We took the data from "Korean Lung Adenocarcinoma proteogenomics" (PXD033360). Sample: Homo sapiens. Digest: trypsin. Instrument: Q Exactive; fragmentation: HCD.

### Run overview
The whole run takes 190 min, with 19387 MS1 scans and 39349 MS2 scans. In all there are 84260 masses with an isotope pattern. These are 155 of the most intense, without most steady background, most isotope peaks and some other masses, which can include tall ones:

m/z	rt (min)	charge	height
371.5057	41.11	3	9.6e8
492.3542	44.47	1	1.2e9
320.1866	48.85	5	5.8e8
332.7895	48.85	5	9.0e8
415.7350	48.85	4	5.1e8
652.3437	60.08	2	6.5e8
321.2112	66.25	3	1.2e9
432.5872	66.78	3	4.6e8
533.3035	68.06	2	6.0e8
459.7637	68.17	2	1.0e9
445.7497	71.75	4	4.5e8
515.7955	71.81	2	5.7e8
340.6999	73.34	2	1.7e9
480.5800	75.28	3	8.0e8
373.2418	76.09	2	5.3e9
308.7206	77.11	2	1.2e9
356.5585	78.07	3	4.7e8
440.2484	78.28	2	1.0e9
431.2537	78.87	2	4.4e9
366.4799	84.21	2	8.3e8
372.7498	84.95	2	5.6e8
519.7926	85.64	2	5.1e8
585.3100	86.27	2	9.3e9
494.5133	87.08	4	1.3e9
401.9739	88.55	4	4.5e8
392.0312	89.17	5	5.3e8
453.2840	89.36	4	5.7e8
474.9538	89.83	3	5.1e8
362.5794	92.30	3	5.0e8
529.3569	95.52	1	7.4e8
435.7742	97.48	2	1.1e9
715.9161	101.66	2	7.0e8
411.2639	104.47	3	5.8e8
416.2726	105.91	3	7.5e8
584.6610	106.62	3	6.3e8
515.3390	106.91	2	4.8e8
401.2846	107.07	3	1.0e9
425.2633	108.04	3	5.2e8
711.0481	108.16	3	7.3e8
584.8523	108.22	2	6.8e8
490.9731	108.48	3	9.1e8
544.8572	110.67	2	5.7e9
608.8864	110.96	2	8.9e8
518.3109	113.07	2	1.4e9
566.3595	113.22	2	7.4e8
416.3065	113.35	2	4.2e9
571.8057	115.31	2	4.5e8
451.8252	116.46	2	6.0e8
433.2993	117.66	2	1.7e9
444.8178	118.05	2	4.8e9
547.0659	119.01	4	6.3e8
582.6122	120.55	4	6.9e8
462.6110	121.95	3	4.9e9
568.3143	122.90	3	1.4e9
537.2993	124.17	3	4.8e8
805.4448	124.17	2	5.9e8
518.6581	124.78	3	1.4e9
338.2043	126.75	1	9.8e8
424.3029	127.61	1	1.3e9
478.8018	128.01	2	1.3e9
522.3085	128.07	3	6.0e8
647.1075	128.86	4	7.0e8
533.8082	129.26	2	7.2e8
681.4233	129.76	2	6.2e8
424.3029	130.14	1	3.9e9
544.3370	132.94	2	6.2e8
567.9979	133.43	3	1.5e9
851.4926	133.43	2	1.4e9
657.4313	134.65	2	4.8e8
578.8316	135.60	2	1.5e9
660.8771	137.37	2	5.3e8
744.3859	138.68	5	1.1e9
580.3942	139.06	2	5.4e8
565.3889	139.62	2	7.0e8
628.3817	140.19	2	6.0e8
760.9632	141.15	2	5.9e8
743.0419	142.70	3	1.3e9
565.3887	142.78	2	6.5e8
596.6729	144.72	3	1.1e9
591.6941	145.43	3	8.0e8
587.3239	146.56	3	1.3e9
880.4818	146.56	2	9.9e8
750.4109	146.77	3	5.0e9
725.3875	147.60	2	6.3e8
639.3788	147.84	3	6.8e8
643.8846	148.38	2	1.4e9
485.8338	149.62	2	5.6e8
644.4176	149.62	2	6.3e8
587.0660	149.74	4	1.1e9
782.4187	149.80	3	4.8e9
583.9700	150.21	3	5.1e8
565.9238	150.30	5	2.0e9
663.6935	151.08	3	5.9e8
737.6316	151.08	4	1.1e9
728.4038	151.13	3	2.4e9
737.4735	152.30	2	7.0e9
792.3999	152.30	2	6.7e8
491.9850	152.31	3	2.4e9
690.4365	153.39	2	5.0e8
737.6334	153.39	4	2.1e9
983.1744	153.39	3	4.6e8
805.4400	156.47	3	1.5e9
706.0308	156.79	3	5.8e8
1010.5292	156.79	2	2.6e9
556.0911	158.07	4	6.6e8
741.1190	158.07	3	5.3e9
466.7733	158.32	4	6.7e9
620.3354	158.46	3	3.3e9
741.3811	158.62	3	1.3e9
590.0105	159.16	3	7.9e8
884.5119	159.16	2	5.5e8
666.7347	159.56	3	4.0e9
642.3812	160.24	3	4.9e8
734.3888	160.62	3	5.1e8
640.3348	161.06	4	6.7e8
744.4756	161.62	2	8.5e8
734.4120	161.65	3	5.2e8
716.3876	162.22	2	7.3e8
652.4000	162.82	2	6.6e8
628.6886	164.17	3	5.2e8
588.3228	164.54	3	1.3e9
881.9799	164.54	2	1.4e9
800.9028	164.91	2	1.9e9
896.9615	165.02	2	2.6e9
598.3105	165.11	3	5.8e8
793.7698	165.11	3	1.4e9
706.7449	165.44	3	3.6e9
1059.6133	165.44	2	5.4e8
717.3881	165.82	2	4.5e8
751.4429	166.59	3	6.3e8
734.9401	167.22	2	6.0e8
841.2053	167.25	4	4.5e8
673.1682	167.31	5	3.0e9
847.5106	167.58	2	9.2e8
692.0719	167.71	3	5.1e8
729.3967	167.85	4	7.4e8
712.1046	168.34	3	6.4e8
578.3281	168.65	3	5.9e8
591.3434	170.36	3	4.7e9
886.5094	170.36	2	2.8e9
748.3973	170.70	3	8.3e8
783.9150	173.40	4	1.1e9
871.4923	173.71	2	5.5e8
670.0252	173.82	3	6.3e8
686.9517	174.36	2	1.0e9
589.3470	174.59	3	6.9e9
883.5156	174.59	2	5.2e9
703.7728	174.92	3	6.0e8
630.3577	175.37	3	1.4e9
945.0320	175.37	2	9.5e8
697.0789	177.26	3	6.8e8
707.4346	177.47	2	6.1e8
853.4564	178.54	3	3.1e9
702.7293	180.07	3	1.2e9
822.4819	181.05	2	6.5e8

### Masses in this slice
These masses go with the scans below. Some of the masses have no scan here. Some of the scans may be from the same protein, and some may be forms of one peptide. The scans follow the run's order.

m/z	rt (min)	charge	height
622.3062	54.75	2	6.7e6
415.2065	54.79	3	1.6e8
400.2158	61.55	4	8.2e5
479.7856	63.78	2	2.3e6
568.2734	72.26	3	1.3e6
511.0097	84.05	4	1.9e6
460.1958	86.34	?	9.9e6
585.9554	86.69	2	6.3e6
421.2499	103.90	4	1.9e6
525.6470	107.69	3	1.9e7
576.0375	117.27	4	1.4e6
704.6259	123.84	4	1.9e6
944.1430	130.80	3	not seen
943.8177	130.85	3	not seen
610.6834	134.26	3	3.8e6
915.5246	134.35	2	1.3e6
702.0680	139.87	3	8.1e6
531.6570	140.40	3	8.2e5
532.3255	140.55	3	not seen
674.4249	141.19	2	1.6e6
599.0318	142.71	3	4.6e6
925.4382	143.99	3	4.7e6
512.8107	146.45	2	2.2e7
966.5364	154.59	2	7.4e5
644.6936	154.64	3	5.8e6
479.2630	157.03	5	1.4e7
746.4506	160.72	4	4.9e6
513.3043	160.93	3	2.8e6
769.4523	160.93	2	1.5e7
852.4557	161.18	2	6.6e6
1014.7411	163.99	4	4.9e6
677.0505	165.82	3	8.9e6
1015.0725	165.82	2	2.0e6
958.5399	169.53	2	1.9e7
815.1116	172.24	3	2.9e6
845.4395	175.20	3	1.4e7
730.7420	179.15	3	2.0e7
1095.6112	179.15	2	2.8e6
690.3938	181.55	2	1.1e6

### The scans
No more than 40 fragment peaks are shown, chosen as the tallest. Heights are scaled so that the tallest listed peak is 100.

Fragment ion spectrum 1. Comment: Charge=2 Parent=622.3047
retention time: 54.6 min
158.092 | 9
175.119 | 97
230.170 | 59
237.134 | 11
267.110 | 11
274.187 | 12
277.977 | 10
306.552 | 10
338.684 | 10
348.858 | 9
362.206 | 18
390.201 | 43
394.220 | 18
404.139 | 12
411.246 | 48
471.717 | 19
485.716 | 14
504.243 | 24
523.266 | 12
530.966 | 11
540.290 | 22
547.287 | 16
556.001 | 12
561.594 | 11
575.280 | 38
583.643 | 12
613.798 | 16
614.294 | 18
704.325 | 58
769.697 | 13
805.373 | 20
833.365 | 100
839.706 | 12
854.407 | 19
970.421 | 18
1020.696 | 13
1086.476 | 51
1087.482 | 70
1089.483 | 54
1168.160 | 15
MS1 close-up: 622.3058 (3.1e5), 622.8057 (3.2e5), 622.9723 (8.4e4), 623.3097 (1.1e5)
Putative peptide: (+229.16)-C(+57.02)NAEEHVR (99%)
From: Lysosome-associated membrane glycoprotein 1 (LAMP1, P11279)
Peak assignments:
ion	m/z
b5	833.37
y1	175.12
cleaved tag	230.17
b4	704.33
y3	411.25
b1	390.20
b3	575.28
b2	504.24
y4	540.29
a5	805.37
y7	854.41
b6	970.42
a1	362.21
precursor-NH3^2+ isotope	614.29
y3-NH3	394.22
precursor-NH3^2+	613.80
a3	547.29
b6^2+	485.72
y4-NH3	523.27
y2	274.19
EH internal	267.11
HV internal	237.13
y1-NH3	158.09

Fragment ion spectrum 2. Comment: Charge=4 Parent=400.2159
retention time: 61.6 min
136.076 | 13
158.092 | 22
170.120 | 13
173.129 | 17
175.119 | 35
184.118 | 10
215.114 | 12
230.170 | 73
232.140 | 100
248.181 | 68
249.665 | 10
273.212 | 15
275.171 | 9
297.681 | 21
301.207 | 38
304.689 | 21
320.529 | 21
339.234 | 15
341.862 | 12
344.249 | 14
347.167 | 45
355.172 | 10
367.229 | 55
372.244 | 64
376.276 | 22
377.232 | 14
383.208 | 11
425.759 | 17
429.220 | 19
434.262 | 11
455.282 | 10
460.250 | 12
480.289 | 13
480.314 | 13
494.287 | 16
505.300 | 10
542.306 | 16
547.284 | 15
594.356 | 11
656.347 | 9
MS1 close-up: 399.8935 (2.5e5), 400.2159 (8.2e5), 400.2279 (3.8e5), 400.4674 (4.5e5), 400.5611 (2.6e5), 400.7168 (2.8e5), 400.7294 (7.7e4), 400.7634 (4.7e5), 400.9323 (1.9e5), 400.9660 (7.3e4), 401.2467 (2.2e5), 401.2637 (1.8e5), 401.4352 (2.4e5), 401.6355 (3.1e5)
Putative peptide: (+229.16)-AAM(+15.99)AARPHSIDGR (80%); else (+229.16)-AAMAARP(+15.99)HSIDGR (15%)
These differ only in where the modification sits.
From: Heterogeneous nuclear ribonucleoproteins A2/B1 (HNRNPA2B1, P22626)
Peak assignments, assuming the first:
ion	m/z
y2	232.14
cleaved tag	230.17
b2	372.24
y3	347.17
b1	301.21
y1	175.12
y1-NH3	158.09
a1	273.21
y5	547.28
a2	344.25
y2-NH3	215.11
y4	460.25
b3-CH4SO	455.28

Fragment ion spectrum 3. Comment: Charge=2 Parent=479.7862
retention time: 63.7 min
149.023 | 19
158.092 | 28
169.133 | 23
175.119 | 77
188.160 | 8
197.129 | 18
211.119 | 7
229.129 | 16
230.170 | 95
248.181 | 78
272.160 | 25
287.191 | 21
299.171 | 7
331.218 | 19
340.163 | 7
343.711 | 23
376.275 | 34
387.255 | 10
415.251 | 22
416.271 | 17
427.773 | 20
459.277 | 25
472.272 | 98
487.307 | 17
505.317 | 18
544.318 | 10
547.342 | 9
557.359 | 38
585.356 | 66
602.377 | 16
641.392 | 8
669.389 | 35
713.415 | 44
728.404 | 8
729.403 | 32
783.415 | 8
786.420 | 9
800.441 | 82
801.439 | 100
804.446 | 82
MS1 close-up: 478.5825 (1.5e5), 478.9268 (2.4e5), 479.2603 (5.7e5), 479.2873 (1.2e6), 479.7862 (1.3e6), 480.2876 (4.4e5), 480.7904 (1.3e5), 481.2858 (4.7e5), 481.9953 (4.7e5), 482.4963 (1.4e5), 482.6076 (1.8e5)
Putative peptide: (+229.16)-GQGIQAR (98%)
From: Zinc finger MYM-type protein 4 (ZMYM4, Q5VZL5)
Peak assignments:
ion	m/z
b3	472.27
cleaved tag	230.17
y1	175.12
b4	585.36
b5	713.42
a4	557.36
y1-NH3	158.09
b2	415.25
b1	287.19
y2-NH3	229.13
a2	387.26
y5	544.32
QGI internal	299.17

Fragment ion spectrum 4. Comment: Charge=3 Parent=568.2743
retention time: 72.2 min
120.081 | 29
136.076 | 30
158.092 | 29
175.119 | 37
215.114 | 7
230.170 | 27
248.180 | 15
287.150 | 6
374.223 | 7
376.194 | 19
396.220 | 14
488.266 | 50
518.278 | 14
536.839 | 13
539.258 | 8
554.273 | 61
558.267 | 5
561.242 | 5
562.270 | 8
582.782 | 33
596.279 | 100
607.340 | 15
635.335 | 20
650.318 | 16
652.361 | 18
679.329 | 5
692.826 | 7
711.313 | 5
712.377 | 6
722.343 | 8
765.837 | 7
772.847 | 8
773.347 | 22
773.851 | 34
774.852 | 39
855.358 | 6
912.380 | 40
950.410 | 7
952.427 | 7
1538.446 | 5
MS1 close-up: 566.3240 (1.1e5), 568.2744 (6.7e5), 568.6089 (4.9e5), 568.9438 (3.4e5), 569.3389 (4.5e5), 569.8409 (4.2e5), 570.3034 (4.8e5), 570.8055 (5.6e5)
Putative peptide: (+229.16)-GSNFRGGSDGYGSGR (99%)
From: Heterogeneous nuclear ribonucleoproteins A2/B1 (HNRNPA2B1, P22626)
Peak assignments:
ion	m/z
y6	596.28
b9^2+	554.27
b3	488.27
y10	912.38
y1	175.12
b10^2+	582.78
imm. Y	136.08
y1-NH3	158.09
imm. F	120.08
cleaved tag	230.17
b4	635.34
y4	376.19
a4	607.34
b5^2+	396.22
precursor-H2O^3+	562.27
y5	539.26
b12^2+	692.83
y2-NH3	215.11
b2	374.22
y9	855.36

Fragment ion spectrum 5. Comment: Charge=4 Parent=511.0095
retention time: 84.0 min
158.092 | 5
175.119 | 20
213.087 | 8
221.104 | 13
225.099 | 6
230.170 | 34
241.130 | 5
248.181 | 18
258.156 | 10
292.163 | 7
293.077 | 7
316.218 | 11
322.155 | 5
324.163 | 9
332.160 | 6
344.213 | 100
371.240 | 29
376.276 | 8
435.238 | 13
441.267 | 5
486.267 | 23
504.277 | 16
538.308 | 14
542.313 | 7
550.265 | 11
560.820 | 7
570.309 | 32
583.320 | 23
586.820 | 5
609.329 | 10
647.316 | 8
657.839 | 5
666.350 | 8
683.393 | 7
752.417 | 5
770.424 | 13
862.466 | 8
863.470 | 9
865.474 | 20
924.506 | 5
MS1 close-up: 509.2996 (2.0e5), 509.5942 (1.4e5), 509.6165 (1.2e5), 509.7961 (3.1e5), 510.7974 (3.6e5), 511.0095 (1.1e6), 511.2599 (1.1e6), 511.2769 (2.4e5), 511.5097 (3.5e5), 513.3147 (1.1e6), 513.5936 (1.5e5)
Putative peptide: (+229.16)-NPEISHMLNNPELM(+15.99)R at M+1 (85%); else (+229.16)-NPEISHMLN(+0.98)NPELM(+15.99)R (5%)
Either deamidation, or the instrument picked a heavier isotope.
From: Ubiquilin-4 (UBQLN4, Q9NRR5)
Peak assignments, assuming the first:
ion	m/z
b1	344.21
cleaved tag	230.17
b3	570.31
y3-CH4SO	371.24
y1	175.12
y3	435.24
b5	770.42
a1	316.22
y2-CH4SO	258.16
b4	683.39
a3	542.31
SH internal	225.10
y1-NH3	158.09
y2	322.16
b2	441.27
b5-H2O	752.42

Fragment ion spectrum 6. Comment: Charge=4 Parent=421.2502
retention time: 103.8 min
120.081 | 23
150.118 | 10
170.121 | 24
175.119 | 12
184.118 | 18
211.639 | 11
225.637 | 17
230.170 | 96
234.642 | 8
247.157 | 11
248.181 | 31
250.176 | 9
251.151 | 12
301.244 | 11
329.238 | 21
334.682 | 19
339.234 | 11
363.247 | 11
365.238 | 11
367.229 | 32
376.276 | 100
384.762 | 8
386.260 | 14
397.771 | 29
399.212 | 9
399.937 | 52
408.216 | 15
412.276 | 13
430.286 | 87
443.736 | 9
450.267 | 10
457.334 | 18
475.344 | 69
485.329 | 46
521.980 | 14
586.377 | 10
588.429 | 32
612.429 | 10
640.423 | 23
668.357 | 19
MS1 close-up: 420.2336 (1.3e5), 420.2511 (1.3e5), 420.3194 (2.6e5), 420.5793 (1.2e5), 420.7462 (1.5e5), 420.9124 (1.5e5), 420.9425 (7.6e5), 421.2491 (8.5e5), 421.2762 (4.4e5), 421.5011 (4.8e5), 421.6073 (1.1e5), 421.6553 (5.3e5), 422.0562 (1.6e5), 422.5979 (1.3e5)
Putative peptide: (+229.16)-HTAEFAAHLVK(+229.16) (99%)
From: TBC domain-containing protein kinase-like protein (TBCK, Q8TEA7)
Peak assignments:
ion	m/z
y1	376.28
cleaved tag	230.17
y2	475.34
b1	367.23
y3	588.43
imm. F	120.08
b4^2+	334.68
b4	668.36
y2-H2O	457.33
b1^2+	184.12
b2-H2O^2+	225.64
b5^2+	408.22
HL internal	251.15
y4^2+	363.25
a1	339.23
b2-H2O	450.27
b5-H2O^2+	399.21
b6^2+	443.74
b2^2+	234.64

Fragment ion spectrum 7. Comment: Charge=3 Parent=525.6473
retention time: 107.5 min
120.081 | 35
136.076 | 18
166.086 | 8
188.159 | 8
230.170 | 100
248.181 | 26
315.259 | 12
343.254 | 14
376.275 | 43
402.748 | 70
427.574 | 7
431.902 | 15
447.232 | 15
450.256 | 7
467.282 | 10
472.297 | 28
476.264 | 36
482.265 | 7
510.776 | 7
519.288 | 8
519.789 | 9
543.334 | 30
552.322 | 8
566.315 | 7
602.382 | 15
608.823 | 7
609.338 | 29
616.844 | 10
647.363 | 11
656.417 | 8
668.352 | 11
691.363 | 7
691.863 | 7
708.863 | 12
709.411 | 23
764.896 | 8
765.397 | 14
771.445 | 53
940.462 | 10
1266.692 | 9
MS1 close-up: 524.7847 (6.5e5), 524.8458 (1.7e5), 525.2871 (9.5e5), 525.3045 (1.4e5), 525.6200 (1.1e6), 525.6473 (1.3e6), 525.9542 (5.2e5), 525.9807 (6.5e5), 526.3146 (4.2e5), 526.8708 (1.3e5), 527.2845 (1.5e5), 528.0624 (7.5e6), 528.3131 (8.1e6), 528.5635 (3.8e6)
Putative peptide: (+229.16)-LEALDANSRK(+229.16) (99%)
From: Clathrin light chain A (CLTA, P09496)
Peak assignments:
ion	m/z
cleaved tag	230.17
y5^2+	402.75
b5	771.45
y1	376.28
b3	543.33
b2	472.30
y3-NH3	602.38
b1	343.25
a1	315.26
y9^2+	616.84
y8^2+	552.32
b4	656.42

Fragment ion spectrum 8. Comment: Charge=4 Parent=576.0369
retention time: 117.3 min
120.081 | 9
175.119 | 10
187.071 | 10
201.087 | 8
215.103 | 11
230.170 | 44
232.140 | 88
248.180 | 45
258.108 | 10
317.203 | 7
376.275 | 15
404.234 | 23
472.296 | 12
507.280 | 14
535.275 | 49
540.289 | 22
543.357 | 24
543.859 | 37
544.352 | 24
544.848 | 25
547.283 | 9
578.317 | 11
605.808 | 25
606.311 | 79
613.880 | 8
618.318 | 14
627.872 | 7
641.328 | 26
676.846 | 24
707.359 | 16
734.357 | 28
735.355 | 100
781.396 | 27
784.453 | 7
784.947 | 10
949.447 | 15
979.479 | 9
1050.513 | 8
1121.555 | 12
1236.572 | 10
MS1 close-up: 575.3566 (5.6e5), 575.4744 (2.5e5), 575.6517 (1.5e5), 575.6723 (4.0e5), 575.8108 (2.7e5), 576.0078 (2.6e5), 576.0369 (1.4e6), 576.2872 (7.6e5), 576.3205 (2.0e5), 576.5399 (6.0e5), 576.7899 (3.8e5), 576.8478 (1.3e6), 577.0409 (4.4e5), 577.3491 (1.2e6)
Putative peptide: (+229.16)-SSMAEVDAAMAARPHSIDGR (99%)
From: Heterogeneous nuclear ribonucleoproteins A2/B1 (HNRNPA2B1, P22626)
Peak assignments:
ion	m/z
b5	735.36
y2	232.14
b4	606.31
b3	535.28
cleaved tag	230.17
y14^2+	734.36
y7	781.40
y12^2+	641.33
y11^2+	605.81
y13^2+	676.85
b2	404.23
y10^2+	540.29
a5	707.36
b7	949.45
a3	507.28
VD internal	215.10
a4	578.32
y1	175.12
DA internal	187.07
DAA internal	258.11
y5	547.28
AE internal	201.09
b1	317.20

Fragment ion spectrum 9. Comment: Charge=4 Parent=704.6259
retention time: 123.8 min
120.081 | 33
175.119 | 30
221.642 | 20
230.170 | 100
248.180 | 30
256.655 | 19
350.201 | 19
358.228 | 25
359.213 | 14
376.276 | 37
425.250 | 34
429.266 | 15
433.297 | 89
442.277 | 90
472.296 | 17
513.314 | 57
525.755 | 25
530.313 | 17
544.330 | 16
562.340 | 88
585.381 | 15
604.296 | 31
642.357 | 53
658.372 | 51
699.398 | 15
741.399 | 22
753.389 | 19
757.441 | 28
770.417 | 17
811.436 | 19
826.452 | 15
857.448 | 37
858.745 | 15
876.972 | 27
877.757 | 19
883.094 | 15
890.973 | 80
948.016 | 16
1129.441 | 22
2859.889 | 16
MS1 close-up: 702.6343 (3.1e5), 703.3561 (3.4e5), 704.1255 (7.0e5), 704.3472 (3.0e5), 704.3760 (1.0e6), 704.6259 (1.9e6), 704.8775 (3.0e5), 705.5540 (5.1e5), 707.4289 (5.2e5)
Putative peptide: (+229.16)-QATQVLQEM(+15.99)RDLGELSQEAPGLR at M+1 (90%)
From: Pleckstrin homology domain-containing family O member 2 (PLEKHO2, Q8TD55)
Peak assignments:
ion	m/z
cleaved tag	230.17
y4	442.28
y5	513.31
y6	642.36
b4	658.37
y8	857.45
y4-NH3	425.25
y1	175.12
b5	757.44
b1	358.23
y4^2+	221.64
y7-NH3	753.39
b3	530.31
y7	770.42
b2	429.27

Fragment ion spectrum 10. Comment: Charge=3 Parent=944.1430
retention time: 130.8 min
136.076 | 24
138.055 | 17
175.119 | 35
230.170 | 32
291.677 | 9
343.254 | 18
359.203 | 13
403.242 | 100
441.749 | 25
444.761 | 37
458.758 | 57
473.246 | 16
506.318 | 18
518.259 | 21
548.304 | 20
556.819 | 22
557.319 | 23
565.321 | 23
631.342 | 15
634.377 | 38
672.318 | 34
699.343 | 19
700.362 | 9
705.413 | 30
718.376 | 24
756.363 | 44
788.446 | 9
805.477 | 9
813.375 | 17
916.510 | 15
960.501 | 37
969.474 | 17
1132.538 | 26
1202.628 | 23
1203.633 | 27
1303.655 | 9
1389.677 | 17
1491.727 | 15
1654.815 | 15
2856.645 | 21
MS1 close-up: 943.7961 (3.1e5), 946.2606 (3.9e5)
Putative peptide: (+229.16)-LYQAM(+15.99)QPVYTSGIYNVGPENPSR at M+1 (95%)
From: Tensin-3 (TNS3, Q68CZ2)
Peak assignments:
ion	m/z
y7	756.36
b3	634.38
y1	175.12
cleaved tag	230.17
b4	705.41
y10	1132.54
imm. Y	136.08
y6	699.34
b2	506.32
b1	343.25
y13	1389.68
y9	969.47
y4	473.25
b6-CH4SO	916.51
y3	359.20
b5-CH4SO	788.45

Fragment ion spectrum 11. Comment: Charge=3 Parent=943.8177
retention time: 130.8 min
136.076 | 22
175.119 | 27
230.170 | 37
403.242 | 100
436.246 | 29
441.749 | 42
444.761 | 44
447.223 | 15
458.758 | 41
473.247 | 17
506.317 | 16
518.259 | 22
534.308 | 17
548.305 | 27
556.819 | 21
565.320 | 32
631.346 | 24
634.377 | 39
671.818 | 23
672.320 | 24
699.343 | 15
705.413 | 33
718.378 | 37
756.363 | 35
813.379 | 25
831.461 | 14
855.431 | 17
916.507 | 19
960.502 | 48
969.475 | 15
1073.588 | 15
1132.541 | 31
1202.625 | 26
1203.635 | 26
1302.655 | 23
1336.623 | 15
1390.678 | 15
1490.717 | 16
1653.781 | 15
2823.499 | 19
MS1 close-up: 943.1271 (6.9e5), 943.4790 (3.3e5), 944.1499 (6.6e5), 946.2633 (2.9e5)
Putative peptide: (+229.16)-LYQAM(+15.99)QPVYTSGIYNVGPENPSR (85%)
From: Tensin-3 (TNS3, Q68CZ2)
Peak assignments:
ion	m/z
b3	634.38
cleaved tag	230.17
y7	756.36
b4	705.41
y10	1132.54
y1	175.12
y12	1302.66
imm. Y	136.08
b6-CH4SO	916.51
y4	473.25
y8	855.43
b2	506.32
y14	1490.72
y9	969.48
y15	1653.78
y6	699.34

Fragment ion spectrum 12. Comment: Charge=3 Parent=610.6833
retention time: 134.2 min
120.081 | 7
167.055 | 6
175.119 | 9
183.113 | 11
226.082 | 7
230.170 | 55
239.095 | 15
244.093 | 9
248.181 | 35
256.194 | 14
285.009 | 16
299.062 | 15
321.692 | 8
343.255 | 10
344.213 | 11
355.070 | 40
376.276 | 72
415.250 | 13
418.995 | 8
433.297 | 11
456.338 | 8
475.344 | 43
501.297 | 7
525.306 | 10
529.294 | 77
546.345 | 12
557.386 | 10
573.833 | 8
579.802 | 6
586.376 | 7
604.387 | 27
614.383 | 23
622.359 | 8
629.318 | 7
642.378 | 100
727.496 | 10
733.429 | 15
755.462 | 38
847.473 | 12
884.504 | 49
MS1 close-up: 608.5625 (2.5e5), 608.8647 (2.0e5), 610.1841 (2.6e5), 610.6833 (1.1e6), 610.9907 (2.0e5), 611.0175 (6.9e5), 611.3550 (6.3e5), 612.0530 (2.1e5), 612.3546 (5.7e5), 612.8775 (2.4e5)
Putative peptide: (+229.16)-NANLIEVNEEVK(+229.16) (99%)
From: Vacuolar fusion protein CCZ1 homolog (CCZ1, P86791)
Peak assignments:
ion	m/z
b4	642.38
b3	529.29
y1	376.28
cleaved tag	230.17
b6	884.50
y2	475.34
b5	755.46
y3	604.39
a4	614.38
y4	733.43
b2	415.25
y5	847.47
b1	344.21
NE internal	244.09
a3	501.30
NE-H2O internal	226.08
y3-H2O	586.38

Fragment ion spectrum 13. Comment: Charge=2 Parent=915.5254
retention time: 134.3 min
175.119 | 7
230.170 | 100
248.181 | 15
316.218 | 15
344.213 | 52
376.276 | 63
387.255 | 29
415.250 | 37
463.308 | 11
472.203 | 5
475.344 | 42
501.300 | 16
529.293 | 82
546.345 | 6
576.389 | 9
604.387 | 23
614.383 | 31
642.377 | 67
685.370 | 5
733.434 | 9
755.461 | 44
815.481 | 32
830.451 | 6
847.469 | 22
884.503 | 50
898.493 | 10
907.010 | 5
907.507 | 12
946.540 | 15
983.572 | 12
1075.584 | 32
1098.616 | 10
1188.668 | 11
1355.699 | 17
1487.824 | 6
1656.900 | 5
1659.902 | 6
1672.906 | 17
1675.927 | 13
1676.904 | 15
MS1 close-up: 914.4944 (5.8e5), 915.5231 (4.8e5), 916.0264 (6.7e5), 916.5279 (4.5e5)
The same neutral mass as scan 12, at another charge and at about the same time. The peaks in common include that scan's b4, b5, b6, y1, y2, y3, y4 and y5.
Putative peptide: (+229.16)-NANLIEVNEEVK(+229.16) (99%)
From: Vacuolar fusion protein CCZ1 homolog (CCZ1, P86791)
Peak assignments:
ion	m/z
cleaved tag	230.17
b3	529.29
b4	642.38
y1	376.28
b1	344.21
b6	884.50
b5	755.46
y2	475.34
b2	415.25
y7	1075.58
a4	614.38
a2	387.26
y3	604.39
y5	847.47
b10	1355.70
a3	501.30
y6	946.54
a1	316.22
b7	983.57
y8	1188.67
y4	733.43
y5-NH3	830.45
precursor-NH3^2+	907.01
EVNE internal	472.20

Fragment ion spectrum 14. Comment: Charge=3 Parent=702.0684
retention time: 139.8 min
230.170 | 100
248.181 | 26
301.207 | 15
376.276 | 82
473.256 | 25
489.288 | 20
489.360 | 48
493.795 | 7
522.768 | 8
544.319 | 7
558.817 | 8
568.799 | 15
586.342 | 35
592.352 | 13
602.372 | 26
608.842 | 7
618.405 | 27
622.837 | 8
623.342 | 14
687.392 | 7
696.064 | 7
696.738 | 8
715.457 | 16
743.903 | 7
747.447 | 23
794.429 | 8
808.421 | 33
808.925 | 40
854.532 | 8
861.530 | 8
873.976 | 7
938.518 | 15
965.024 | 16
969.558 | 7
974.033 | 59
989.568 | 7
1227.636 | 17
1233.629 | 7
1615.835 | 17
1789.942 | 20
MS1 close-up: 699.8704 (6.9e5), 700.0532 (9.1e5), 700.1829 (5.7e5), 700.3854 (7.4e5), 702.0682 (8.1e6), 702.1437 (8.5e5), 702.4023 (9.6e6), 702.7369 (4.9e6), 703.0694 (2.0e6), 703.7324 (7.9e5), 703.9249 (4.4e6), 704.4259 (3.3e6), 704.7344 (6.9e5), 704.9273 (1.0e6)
Putative peptide: (+229.16)-ASTLLRDEELEEIK(+229.16) (99%)
From: Calcineurin B homologous protein 1 (CHP1, Q99653)
Peak assignments:
ion	m/z
cleaved tag	230.17
y1	376.28
y2	489.36
b12^2+ isotope	808.93
b12^2+	808.42
y3	618.41
b4	602.37
y4	747.45
b3	489.29
b9-NH3	1227.64
b12	1615.84
b5	715.46
b1	301.21
b6-NH3	854.53
b9^2+	622.84
b7^2+	493.80
precursor-H2O^3+	696.06
y8	1233.63
b7-NH3	969.56
b11^2+	743.90
y6	989.57

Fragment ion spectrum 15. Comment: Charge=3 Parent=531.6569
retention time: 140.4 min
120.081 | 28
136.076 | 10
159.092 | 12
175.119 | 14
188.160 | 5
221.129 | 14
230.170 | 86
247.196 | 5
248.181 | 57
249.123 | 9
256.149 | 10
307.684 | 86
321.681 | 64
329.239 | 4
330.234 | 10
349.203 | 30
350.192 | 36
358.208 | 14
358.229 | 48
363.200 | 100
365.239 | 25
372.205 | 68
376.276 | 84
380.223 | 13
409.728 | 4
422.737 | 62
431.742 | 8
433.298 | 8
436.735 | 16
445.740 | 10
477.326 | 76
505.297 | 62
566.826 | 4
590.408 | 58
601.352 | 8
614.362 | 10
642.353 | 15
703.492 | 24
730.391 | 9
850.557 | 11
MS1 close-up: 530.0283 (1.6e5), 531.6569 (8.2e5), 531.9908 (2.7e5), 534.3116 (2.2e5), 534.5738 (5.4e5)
Putative peptide: (+229.16)-QFHTFLLTK(+229.16) (99%)
From: Leukocyte immunoglobulin-like receptor subfamily A member 2 (LILRA2, Q8N149) (or a close relative)
Peak assignments:
ion	m/z
b4-H2O^2+	363.20
cleaved tag	230.17
y1	376.28
y2	477.33
b4^2+	372.21
b3^2+	321.68
b2	505.30
y3	590.41
b1	358.23
imm. F	120.08
y4	703.49
b5-H2O^2+	436.74
b3	642.35
TF-CO internal	221.13
y5	850.56
b5^2+	445.74
a1	330.23
a3	614.36
TF internal	249.12

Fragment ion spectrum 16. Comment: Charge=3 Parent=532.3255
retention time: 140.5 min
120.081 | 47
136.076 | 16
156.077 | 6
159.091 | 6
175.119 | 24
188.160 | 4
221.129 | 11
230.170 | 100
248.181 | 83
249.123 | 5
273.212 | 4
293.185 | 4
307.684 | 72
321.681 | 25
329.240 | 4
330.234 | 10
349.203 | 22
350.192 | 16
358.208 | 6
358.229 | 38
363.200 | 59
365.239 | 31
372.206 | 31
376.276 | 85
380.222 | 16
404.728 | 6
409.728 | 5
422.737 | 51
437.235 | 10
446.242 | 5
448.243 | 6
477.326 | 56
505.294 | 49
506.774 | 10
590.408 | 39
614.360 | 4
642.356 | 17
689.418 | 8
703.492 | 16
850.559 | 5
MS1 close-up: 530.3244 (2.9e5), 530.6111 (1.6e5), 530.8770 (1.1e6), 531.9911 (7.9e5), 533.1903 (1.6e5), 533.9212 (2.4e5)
Putative peptide: (+229.16)-QFHTFLLTK(+229.16) at M+2 (99%)
From: Leukocyte immunoglobulin-like receptor subfamily A member 2 (LILRA2, Q8N149) (or a close relative)
Peak assignments:
ion	m/z
cleaved tag	230.17
y1	376.28
b4-H2O^2+	363.20
y2	477.33
b2	505.29
imm. F	120.08
y3	590.41
b1	358.23
b4^2+	372.21
b3^2+	321.68
b3	642.36
y4	703.49
TF-CO internal	221.13
a1	330.23
y5	850.56
TF internal	249.12
a3	614.36

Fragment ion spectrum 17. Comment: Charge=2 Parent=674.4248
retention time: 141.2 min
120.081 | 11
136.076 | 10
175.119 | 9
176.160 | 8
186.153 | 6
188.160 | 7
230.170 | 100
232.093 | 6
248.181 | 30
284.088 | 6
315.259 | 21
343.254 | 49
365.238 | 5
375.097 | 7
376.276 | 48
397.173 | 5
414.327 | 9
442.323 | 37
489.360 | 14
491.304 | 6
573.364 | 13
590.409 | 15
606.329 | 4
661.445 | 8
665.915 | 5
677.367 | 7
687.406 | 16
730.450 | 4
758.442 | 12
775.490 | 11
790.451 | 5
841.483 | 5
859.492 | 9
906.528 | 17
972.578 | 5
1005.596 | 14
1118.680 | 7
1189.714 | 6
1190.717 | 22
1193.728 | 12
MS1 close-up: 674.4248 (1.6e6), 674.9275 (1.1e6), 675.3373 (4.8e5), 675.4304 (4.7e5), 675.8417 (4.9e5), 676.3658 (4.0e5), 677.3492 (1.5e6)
Putative peptide: (+229.16)-LVMNATLK(+229.16) (99%)
From: Endosome/lysosome-associated apoptosis and autophagy regulator 1 (ELAPOR1, Q6UXG2)
Peak assignments:
ion	m/z
cleaved tag	230.17
b1	343.25
y1	376.28
b2	442.32
a1	315.26
y6	906.53
b4	687.41
y3	590.41
y2	489.36
y7	1005.60
b3	573.36
b5	758.44
y5	775.49
b6	859.49
a2	414.33
y4	661.45
b7	972.58
b6-H2O	841.48
precursor-NH3^2+	665.92
a5	730.45

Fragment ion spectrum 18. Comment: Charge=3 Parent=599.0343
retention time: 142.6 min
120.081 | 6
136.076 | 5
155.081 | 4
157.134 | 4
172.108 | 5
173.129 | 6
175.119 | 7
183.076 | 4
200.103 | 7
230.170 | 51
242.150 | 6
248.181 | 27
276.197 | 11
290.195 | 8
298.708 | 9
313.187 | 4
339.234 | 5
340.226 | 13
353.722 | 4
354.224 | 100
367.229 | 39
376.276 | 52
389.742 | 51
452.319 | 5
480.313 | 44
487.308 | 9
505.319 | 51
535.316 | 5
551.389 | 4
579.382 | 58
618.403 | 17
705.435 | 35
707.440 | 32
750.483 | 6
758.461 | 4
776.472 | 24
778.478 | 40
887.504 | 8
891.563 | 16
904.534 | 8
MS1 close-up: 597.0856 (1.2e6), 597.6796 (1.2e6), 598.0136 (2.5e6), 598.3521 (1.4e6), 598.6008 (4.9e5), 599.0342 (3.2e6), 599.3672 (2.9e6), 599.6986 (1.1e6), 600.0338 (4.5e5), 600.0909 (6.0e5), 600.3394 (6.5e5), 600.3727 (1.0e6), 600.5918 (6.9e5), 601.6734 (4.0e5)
Putative peptide: (+229.16)-HLVQALQASLEK(+229.16) (99%)
From: Golgin subfamily A member 3 (GOLGA3, Q08378)
Peak assignments:
ion	m/z
b4^2+	354.22
b3	579.38
y1	376.28
cleaved tag	230.17
b5^2+	389.74
y2	505.32
b2	480.31
b5	778.48
b1	367.23
y4	705.44
b4	707.44
y5	776.47
y3	618.40
b6	891.56
y2-H2O	487.31
b3^2+	290.20
y6	904.53
y6-NH3	887.50
QA internal	200.10
LQ internal	242.15
a5	750.48
a2	452.32
QA-CO internal	172.11
a1	339.23
QAL internal	313.19
a3	551.39
y5-H2O	758.46

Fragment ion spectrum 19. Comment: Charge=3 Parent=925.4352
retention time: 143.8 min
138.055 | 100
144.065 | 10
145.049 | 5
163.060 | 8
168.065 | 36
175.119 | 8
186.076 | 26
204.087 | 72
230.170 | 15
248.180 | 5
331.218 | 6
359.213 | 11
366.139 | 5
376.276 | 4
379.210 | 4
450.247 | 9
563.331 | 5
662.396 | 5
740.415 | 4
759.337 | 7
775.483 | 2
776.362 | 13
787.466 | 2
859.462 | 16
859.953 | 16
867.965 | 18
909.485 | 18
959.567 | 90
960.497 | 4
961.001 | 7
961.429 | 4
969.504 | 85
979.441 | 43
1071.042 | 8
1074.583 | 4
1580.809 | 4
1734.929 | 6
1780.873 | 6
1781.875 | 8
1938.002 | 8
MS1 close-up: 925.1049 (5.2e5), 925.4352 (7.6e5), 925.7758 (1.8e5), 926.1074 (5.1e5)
Putative peptide: (+229.16)-ENTSDPSLVIAFGR carrying about 1038 Da of N-glycan of unsettled composition, taking the precursor as the M+1 isotope peak (90%)
From: Lysosome-associated membrane glycoprotein 1 (LAMP1, P11279)
Peak assignments:
ion	m/z
HexNAc fragment oxonium	138.06
y9	959.57
Y1^2+	969.50
HexNAc oxonium	204.09
HexNAc-2H2O oxonium	168.07
HexNAc-H2O oxonium	186.08
Y0^2+	867.97
cleaved tag	230.17
b5	776.36
b1	359.21
HexNAc fragment oxonium	144.07
y4	450.25
Y2^2+	1071.04
Y1	1938.00
y1	175.12
b5-NH3	759.34
a1	331.22
Y0	1734.93
y5	563.33
HexHexNAc oxonium	366.14
y6	662.40
y3	379.21
y7	775.48

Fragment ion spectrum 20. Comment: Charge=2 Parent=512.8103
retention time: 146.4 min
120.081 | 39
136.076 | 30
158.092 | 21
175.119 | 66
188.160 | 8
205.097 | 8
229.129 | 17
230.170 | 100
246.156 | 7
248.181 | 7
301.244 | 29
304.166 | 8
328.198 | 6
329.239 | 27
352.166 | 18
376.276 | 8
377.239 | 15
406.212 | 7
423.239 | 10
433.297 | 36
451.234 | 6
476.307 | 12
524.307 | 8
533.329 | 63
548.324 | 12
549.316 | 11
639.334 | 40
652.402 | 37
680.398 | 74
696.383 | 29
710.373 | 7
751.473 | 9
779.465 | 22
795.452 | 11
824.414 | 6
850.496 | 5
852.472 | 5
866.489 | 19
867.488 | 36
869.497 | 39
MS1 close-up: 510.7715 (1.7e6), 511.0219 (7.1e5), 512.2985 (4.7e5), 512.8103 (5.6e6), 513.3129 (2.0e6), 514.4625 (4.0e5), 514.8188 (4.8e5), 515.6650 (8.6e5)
Putative peptide: (+229.16)-VFGFVAR (99%)
From: Tensin-3 (TNS3, Q68CZ2)
Peak assignments:
ion	m/z
cleaved tag	230.17
b4	680.40
y1	175.12
b3	533.33
imm. F	120.08
a4	652.40
y6	696.38
a1	301.24
b1	329.24
b5	779.47
y1-NH3	158.09
FGF internal	352.17
y2-NH3	229.13
b2	476.31
y5	549.32
a5	751.47
FG internal	205.10
GFV internal	304.17
y2	246.16
FGFV internal	451.23
y3-NH3	328.20
b6	850.50

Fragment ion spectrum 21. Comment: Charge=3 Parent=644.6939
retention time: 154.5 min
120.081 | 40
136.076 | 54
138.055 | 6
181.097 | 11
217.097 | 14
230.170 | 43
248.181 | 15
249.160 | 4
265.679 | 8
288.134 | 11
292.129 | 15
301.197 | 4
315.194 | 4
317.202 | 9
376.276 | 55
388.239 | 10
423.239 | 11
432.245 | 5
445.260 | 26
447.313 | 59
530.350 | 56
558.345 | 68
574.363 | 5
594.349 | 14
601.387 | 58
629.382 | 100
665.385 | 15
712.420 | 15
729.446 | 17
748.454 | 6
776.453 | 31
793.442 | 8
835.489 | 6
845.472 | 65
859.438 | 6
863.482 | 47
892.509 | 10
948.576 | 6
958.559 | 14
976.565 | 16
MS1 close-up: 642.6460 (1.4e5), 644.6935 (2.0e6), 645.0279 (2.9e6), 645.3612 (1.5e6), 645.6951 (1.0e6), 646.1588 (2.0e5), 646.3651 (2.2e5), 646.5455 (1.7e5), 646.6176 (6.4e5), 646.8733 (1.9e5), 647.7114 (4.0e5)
Putative peptide: (+229.16)-SAGLAFSLYQAM(+15.99)AK(+229.16) (99%)
From: Serpin H1 (SERPINH1, P50454)
Peak assignments:
ion	m/z
b5	629.38
b4	558.35
b7-H2O	845.47
y2	447.31
a5	601.39
a4	530.35
y1	376.28
imm. Y	136.08
b7	863.48
cleaved tag	230.17
imm. F	120.08
b6	776.45
b3	445.26
y5-CH4SO	729.45
b8	976.57
y4	665.39
YQ internal	292.13
y3	594.35
b8-H2O	958.56
y6-CH4SO	892.51
b2	388.24
b1	317.20
y5	793.44
a8	948.58
a6	748.45
a7	835.49

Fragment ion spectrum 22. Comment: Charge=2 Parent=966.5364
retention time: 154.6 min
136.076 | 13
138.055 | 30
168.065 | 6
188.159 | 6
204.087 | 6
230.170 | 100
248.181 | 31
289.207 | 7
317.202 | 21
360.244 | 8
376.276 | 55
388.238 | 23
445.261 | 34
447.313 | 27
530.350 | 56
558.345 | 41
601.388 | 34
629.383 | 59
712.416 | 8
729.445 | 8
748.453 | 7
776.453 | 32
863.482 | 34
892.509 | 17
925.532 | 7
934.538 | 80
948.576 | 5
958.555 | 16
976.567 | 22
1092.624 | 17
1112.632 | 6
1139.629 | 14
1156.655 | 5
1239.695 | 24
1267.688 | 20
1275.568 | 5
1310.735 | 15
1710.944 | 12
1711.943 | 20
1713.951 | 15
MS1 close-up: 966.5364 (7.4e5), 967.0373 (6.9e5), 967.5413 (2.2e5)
The same neutral mass as scan 21, in a different charge state and at about the same time. Recurring here: that scan's b3, b4, b5, b6, b7, b8, y1 and y2.
Putative peptide: (+229.16)-SAGLAFSLYQAM(+15.99)AK(+229.16) (99%)
From: Serpin H1 (SERPINH1, P50454)
Peak assignments:
ion	m/z
cleaved tag	230.17
precursor-CH4SO^2+	934.54
b5	629.38
a4	530.35
y1	376.28
b4	558.35
a5	601.39
b3	445.26
b7	863.48
b6	776.45
y2	447.31
a10	1239.70
b2	388.24
b8	976.57
b1	317.20
b10	1267.69
y6-CH4SO	892.51
y8-CH4SO	1092.62
b8-H2O	958.56
y10-CH4SO	1310.74
b9	1139.63
imm. Y	136.08
y5-CH4SO	729.45
a2	360.24
a1	289.21
a6	748.45
a8	948.58

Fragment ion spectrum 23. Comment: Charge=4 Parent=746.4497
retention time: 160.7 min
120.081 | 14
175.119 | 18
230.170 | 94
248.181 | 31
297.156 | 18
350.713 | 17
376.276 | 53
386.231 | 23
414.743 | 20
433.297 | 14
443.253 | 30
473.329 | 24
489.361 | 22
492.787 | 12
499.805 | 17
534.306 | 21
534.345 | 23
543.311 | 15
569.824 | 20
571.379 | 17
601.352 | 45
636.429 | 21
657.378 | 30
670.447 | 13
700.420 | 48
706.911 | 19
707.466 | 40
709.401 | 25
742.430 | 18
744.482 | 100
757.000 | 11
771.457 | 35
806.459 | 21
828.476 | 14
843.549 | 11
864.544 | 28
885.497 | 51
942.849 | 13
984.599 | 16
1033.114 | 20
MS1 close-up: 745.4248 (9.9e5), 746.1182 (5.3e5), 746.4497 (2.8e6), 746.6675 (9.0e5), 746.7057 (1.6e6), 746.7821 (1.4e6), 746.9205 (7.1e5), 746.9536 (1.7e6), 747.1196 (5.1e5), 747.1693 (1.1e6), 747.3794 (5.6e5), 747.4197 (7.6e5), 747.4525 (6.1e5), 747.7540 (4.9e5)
Putative peptide: (+229.16)-GGVSAVAGGVTAVGSAVVNK(+229.16)VPLTGK(+229.16) (99%)
From: Transmembrane protein 263 (TMEM263, Q8WUH6)
Peak assignments:
ion	m/z
y5	744.48
cleaved tag	230.17
y1	376.28
b9	885.50
b6	700.42
b5	601.35
y9^2+	707.47
b7	771.46
y13^2+	864.54
y3	534.35
VNK(+229.16) internal	571.38
y2	433.30
b8	828.48
VVNK(+229.16) internal	670.45
y10^2+	757.00
y6	843.55

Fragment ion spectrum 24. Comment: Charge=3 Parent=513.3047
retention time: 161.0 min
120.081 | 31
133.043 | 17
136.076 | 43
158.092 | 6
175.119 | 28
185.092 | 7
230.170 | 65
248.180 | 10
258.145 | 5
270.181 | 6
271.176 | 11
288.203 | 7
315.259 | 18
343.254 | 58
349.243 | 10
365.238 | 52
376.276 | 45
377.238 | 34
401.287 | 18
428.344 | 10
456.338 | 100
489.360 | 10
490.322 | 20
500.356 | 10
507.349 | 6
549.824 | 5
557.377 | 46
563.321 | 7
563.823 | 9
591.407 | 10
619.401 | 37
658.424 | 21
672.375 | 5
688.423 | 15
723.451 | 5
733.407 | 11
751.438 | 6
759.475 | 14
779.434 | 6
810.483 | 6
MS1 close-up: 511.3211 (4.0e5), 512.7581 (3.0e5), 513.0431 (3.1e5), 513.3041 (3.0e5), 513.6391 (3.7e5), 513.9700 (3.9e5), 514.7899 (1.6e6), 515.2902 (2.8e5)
Putative peptide: (+229.16)-LLYC(+57.02)TTGVLLR (99%)
From: Putative ATP-dependent RNA helicase DHX57 (DHX57, Q6P158) (or a close relative)
Peak assignments:
ion	m/z
b2	456.34
cleaved tag	230.17
b1	343.25
y5	557.38
imm. Y	136.08
b3	619.40
y1	175.12
y6	658.42
y3	401.29
a1	315.26
imm. C(cam)	133.04
y7	759.48
y2-NH3	271.18
a3	591.41
a2	428.34
y4	500.36
y2	288.20
GVL internal	270.18
a4	751.44
y1-NH3	158.09
b4	779.43
TGV internal	258.15

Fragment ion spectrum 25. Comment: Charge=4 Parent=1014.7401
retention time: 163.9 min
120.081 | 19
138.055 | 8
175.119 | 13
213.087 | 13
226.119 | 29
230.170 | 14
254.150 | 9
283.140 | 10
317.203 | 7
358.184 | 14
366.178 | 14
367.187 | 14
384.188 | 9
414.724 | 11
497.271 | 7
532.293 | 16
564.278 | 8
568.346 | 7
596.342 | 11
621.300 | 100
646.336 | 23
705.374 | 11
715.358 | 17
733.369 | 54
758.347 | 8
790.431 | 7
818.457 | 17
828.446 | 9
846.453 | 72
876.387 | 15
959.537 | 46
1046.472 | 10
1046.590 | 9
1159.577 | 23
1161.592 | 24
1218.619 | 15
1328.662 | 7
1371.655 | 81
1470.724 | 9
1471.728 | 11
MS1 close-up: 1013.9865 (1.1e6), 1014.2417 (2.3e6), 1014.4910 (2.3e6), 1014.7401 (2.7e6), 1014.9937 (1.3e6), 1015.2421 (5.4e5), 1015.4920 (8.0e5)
Putative peptide: (+229.16)-SSQNSLLSDGFGSNVGEDPQGTLVPDLGLGM(+15.99)DGPYER at M+2 (75%); else (+229.16)-SSQNSLLSDGFGSNVGEDPQGTLVP(+15.99)DLGLGMDGPYER at M+2 (5%); else (+229.16)-SSQNSLLSDGFGSNVGEDP(+15.99)QGTLVPDLGLGMDGPYER at M+2 (5%)
These differ only in where the modification sits.
From: Tensin-3 (TNS3, Q68CZ2)
Peak assignments, assuming the first:
ion	m/z
y5	621.30
y13-CH4SO	1371.66
b6	846.45
b5	733.37
b7	959.54
PQ internal	226.12
b9	1161.59
b4	646.34
y11-CH4SO	1159.58
imm. F	120.08
b5-H2O	715.36
a6	818.46
b3	532.29
b10	1218.62
y8-CH4SO	876.39
cleaved tag	230.17
DP internal	213.09
y1	175.12
a5	705.37
PQGTLV internal	596.34
y14-CH4SO isotope	1471.73
PQG internal	283.14
b6-H2O	828.45
PQGT internal	384.19
y14-CH4SO	1470.72
y4	564.28
PQGTL internal	497.27
b1	317.20

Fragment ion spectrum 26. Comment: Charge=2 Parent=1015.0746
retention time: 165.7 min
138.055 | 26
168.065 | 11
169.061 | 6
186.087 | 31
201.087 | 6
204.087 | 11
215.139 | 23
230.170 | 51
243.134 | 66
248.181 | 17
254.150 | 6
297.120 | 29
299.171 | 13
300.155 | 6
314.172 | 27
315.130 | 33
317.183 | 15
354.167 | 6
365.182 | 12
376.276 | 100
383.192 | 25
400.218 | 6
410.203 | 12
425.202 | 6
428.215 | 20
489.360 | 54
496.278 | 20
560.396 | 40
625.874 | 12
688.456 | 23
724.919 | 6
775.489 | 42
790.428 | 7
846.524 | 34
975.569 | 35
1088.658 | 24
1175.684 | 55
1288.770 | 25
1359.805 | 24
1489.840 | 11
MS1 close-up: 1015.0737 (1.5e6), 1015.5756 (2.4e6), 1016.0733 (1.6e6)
Putative peptide: LEGQLEALSLEASQALK(+229.16) (99%)
From: Golgin subfamily A member 3 (GOLGA3, Q08378)
Peak assignments:
ion	m/z
y1	376.28
b2	243.13
y9	1175.68
y2	489.36
cleaved tag	230.17
y5	775.49
y3	560.40
y7	975.57
y6	846.52
EGQ internal	315.13
GQ internal	186.09
EGQ-H2O internal	297.12
LEA internal	314.17
y10	1288.77
y8	1088.66
y11	1359.81
a2	215.14
y4	688.46
b4	428.22
GQL internal	299.17
b4-H2O	410.20
EA internal	201.09
b3	300.16
a4	400.22

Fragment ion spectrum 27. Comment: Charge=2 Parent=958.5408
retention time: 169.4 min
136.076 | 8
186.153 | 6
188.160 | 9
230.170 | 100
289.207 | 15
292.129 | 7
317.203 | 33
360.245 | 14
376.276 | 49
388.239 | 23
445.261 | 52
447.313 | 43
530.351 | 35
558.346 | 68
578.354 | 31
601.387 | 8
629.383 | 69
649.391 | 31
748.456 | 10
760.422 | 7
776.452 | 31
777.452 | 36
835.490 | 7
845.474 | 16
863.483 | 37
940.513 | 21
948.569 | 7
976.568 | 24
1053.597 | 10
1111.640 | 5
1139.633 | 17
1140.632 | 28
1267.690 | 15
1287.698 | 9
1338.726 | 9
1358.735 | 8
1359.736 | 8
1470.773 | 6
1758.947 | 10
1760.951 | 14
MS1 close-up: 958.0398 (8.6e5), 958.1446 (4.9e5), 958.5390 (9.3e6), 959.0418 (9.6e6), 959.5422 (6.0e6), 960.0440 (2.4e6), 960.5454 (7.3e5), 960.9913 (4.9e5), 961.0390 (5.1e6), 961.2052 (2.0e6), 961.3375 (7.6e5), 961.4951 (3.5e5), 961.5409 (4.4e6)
Compared with scan 22, the neutral mass is about 15.99 Da lighter. Shared peaks include that scan's b5, b6, b7, b8, b9, b10, y1 and y2.
Putative peptide: (+229.16)-SAGLAFSLYQAMAK(+229.16) (99%)
From: Serpin H1 (SERPINH1, P50454)
Peak assignments:
ion	m/z
cleaved tag	230.17
b5	629.38
b4	558.35
b3	445.26
y1	376.28
y2	447.31
b7	863.48
y5	777.45
a4	530.35
b1	317.20
y4	649.39
y3	578.35
b6	776.45
y8	1140.63
b8	976.57
b2	388.24
y6	940.51
b9	1139.63
b7-H2O	845.47
a1	289.21
b10	1267.69
a2	360.25
a6	748.46
y7	1053.60
b11	1338.73
y9	1287.70
y10 isotope	1359.74
y10	1358.74
a5	601.39
imm. Y	136.08
YQ internal	292.13
a7	835.49
y5-NH3	760.42
a8	948.57
a9	1111.64

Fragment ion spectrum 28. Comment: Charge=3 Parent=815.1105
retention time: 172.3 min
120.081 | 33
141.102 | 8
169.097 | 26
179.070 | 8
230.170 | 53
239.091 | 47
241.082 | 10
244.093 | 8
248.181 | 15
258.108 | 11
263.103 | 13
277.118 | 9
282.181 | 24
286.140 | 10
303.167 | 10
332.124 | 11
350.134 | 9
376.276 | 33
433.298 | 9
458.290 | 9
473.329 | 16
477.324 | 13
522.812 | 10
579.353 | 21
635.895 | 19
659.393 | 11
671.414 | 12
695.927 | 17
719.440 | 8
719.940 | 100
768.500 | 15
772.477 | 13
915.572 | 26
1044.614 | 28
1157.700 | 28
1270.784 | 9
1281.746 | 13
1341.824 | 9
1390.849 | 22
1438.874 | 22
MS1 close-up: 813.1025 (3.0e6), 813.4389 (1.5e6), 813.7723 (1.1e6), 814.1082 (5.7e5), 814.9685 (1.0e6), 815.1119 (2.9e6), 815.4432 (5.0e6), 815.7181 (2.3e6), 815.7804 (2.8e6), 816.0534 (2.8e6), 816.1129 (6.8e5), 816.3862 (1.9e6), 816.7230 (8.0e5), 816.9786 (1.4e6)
Putative peptide: no confident match

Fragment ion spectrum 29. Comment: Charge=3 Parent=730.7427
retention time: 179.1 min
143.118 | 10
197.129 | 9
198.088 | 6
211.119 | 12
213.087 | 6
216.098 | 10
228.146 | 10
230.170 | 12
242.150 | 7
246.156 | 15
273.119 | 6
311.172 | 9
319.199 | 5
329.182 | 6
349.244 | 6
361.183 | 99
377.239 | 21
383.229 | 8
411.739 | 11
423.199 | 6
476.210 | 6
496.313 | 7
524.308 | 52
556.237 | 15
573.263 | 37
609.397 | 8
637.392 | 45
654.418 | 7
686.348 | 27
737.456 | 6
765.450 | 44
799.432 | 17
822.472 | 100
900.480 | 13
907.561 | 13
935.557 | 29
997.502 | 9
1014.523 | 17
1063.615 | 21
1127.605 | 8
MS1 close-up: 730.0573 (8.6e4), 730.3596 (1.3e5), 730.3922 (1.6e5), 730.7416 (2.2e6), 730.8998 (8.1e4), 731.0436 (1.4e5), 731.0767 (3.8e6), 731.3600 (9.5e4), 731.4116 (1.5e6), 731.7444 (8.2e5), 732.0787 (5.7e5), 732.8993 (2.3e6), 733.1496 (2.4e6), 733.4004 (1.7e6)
Putative peptide: (+229.16)-FFLQGIQLNTILPDARD (99%)
From: Lysosome-associated membrane glycoprotein 1 (LAMP1, P11279)
Peak assignments:
ion	m/z
b5	822.47
y3	361.18
b2	524.31
b3	637.39
b4	765.45
y5	573.26
b6	935.56
y6	686.35
b7	1063.62
b1	377.24
y7	799.43
y9	1014.52
y5-NH3	556.24
y8	900.48
a6	907.56
cleaved tag	230.17
AR internal	228.15
NT internal	216.10
LNT-H2O internal	311.17
y9-NH3	997.50
a3	609.40
y10	1127.61
LQ internal	242.15
a2	496.31
a4	737.46
y2-NH3	273.12
LNT internal	329.18
a1	349.24
PD internal	213.09
y4	476.21
NT-H2O internal	198.09

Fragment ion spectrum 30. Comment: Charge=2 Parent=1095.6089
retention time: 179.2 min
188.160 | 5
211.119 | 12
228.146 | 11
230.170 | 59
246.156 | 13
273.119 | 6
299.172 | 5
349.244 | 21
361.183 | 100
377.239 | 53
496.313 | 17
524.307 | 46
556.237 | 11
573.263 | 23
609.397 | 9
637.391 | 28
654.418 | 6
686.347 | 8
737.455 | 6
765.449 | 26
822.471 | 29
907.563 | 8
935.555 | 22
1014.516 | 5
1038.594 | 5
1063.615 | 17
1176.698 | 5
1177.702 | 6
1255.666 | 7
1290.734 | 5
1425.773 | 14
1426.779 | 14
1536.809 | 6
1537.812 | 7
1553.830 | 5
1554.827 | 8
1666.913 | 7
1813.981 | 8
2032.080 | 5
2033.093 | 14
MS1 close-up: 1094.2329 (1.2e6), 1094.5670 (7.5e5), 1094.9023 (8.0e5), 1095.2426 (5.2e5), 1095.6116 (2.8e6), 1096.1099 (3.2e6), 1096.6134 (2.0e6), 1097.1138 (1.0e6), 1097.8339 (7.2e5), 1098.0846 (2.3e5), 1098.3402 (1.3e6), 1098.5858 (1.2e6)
The same neutral mass as scan 29, in a different charge state and at about the same time. Recurring here: scan 29's b4, b5, b6, b7, y3, y5, y6 and y9.
Putative peptide: (+229.16)-FFLQGIQLNTILPDARD (99%)
From: Lysosome-associated membrane glycoprotein 1 (LAMP1, P11279)
Peak assignments:
ion	m/z
y3	361.18
cleaved tag	230.17
b1	377.24
b2	524.31
b5	822.47
b3	637.39
b4	765.45
y5	573.26
b6	935.56
a1	349.24
b7	1063.62
a2	496.31
y13 isotope	1426.78
y13	1425.77
y5-NH3	556.24
AR internal	228.15
a3	609.40
y16	1813.98
a6	907.56
y14 isotope	1554.83
y6	686.35
y11	1255.67
y14-NH3 isotope	1537.81
y15	1666.91
b8 isotope	1177.70
a4	737.46
y14-NH3	1536.81
y2-NH3	273.12
b8	1176.70
y14	1553.83
y9	1014.52
b9	1290.73
LQG internal	299.17

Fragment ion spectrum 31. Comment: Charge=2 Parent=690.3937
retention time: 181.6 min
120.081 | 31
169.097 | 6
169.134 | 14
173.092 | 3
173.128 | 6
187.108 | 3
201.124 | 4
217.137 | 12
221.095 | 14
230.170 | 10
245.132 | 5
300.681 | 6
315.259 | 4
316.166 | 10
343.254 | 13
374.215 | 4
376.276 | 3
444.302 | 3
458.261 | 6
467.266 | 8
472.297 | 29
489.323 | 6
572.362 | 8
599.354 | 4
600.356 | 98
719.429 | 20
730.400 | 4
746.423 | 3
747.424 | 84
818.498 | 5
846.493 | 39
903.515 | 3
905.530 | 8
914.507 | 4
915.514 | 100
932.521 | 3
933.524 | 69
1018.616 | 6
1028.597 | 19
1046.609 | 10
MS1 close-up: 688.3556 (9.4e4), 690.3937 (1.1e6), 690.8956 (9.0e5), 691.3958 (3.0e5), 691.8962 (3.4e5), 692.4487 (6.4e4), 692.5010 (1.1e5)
Putative peptide: (+229.16)-LEQFVSILMA (99%)
From: Purine nucleoside phosphorylase (PNP, P00491)
Peak assignments:
ion	m/z
b6-H2O	915.51
b3	600.36
b4	747.42
b6	933.52
b5	846.49
imm. F	120.08
b2	472.30
a4	719.43
b7-H2O	1028.60
y2	221.10
b1	343.25
LM-CO internal	217.14
cleaved tag	230.17
b7	1046.61
a6	905.53
a3	572.36
SI-CO internal	173.13
a7	1018.62
VS-H2O internal	169.10
LM internal	245.13
a5	818.50
b4-NH3	730.40
a1	315.26
SI internal	201.12
VS internal	187.11
a2	444.30

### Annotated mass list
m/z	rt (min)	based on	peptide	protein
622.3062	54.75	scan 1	(+229.16)-C(+57.02)NAEEHVR	LAMP1
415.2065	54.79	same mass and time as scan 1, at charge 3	(+229.16)-C(+57.02)NAEEHVR	LAMP1
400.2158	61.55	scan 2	(+229.16)-AAM(+15.99)AARPHSIDGR (site uncertain)	HNRNPA2B1
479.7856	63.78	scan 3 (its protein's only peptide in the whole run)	(+229.16)-GQGIQAR	ZMYM4 (rests on one peptide)
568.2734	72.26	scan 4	(+229.16)-GSNFRGGSDGYGSGR	HNRNPA2B1
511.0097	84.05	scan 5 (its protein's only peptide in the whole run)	(+229.16)-NPEISHMLNNPELM(+15.99)R at M+1	UBQLN4 (rests on one peptide)
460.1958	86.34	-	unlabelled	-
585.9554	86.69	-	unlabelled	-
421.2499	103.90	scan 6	(+229.16)-HTAEFAAHLVK(+229.16)	TBCK
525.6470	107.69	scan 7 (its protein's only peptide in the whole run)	(+229.16)-LEALDANSRK(+229.16)	CLTA (rests on one peptide)
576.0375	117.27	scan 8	(+229.16)-SSMAEVDAAMAARPHSIDGR	HNRNPA2B1
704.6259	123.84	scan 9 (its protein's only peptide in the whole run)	(+229.16)-QATQVLQEM(+15.99)RDLGELSQEAPGLR at M+1	PLEKHO2 (rests on one peptide)
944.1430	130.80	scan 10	(+229.16)-LYQAM(+15.99)QPVYTSGIYNVGPENPSR at M+1	TNS3
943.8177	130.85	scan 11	(+229.16)-LYQAM(+15.99)QPVYTSGIYNVGPENPSR	TNS3
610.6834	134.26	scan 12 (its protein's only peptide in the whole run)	(+229.16)-NANLIEVNEEVK(+229.16)	CCZ1 (rests on one peptide)
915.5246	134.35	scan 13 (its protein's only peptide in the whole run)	(+229.16)-NANLIEVNEEVK(+229.16)	CCZ1 (rests on one peptide)
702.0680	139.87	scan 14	(+229.16)-ASTLLRDEELEEIK(+229.16)	CHP1
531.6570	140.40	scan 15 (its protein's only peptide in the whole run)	(+229.16)-QFHTFLLTK(+229.16)	LILRA2 (or a close relative) (rests on one peptide)
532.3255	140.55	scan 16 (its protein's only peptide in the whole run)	(+229.16)-QFHTFLLTK(+229.16) at M+2	LILRA2 (or a close relative) (rests on one peptide)
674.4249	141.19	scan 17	(+229.16)-LVMNATLK(+229.16)	ELAPOR1
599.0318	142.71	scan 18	(+229.16)-HLVQALQASLEK(+229.16)	GOLGA3
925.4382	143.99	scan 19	(+229.16)-ENTSDPSLVIAFGR with an N-glycan of about 1038 Da, composition not settled, taking the precursor as the M+1 isotope peak	LAMP1
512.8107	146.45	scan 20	(+229.16)-VFGFVAR	TNS3
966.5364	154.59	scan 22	(+229.16)-SAGLAFSLYQAM(+15.99)AK(+229.16)	SERPINH1
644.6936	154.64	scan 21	(+229.16)-SAGLAFSLYQAM(+15.99)AK(+229.16)	SERPINH1
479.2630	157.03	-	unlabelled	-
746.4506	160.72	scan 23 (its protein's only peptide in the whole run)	(+229.16)-GGVSAVAGGVTAVGSAVVNK(+229.16)VPLTGK(+229.16)	TMEM263 (rests on one peptide)
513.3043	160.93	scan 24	(+229.16)-LLYC(+57.02)TTGVLLR	DHX57 (or a close relative)
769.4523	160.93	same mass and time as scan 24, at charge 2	(+229.16)-LLYC(+57.02)TTGVLLR	DHX57 (or a close relative)
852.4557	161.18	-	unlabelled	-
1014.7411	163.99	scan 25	(+229.16)-SSQNSLLSDGFGSNVGEDPQGTLVPDLGLGM(+15.99)DGPYER at M+2 (site uncertain)	TNS3
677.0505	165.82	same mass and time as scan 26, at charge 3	LEGQLEALSLEASQALK(+229.16)	GOLGA3
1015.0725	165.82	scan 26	LEGQLEALSLEASQALK(+229.16)	GOLGA3
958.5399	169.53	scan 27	(+229.16)-SAGLAFSLYQAMAK(+229.16)	SERPINH1
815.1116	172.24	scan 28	unlabelled	-
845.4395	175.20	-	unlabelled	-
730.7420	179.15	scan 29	(+229.16)-FFLQGIQLNTILPDARD	LAMP1
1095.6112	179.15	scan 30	(+229.16)-FFLQGIQLNTILPDARD	LAMP1
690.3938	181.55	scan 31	(+229.16)-LEQFVSILMA	PNP

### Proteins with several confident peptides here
- Scans 1, 19, 29 and 30: 3 peptides of Lysosome-associated membrane glycoprotein 1 (LAMP1, P11279). These scans cover residues 83-96, 299-315 and 338-345 of its 417 residues.
- Scans 2, 4 and 8: 3 peptides of Heterogeneous nuclear ribonucleoproteins A2/B1 (HNRNPA2B1, P22626). These scans cover residues 70-89 and 224-238 of its 353 residues.
- Scans 10, 11, 20 and 25: 3 peptides of Tensin-3 (TNS3, Q68CZ2). These scans cover residues 203-225, 515-551 and 1399-1405 of its 1445 residues.
- Scans 18 and 26: 2 peptides of Golgin subfamily A member 3 (GOLGA3, Q08378). These scans cover residues 417-433 and 1172-1183 of its 1498 residues.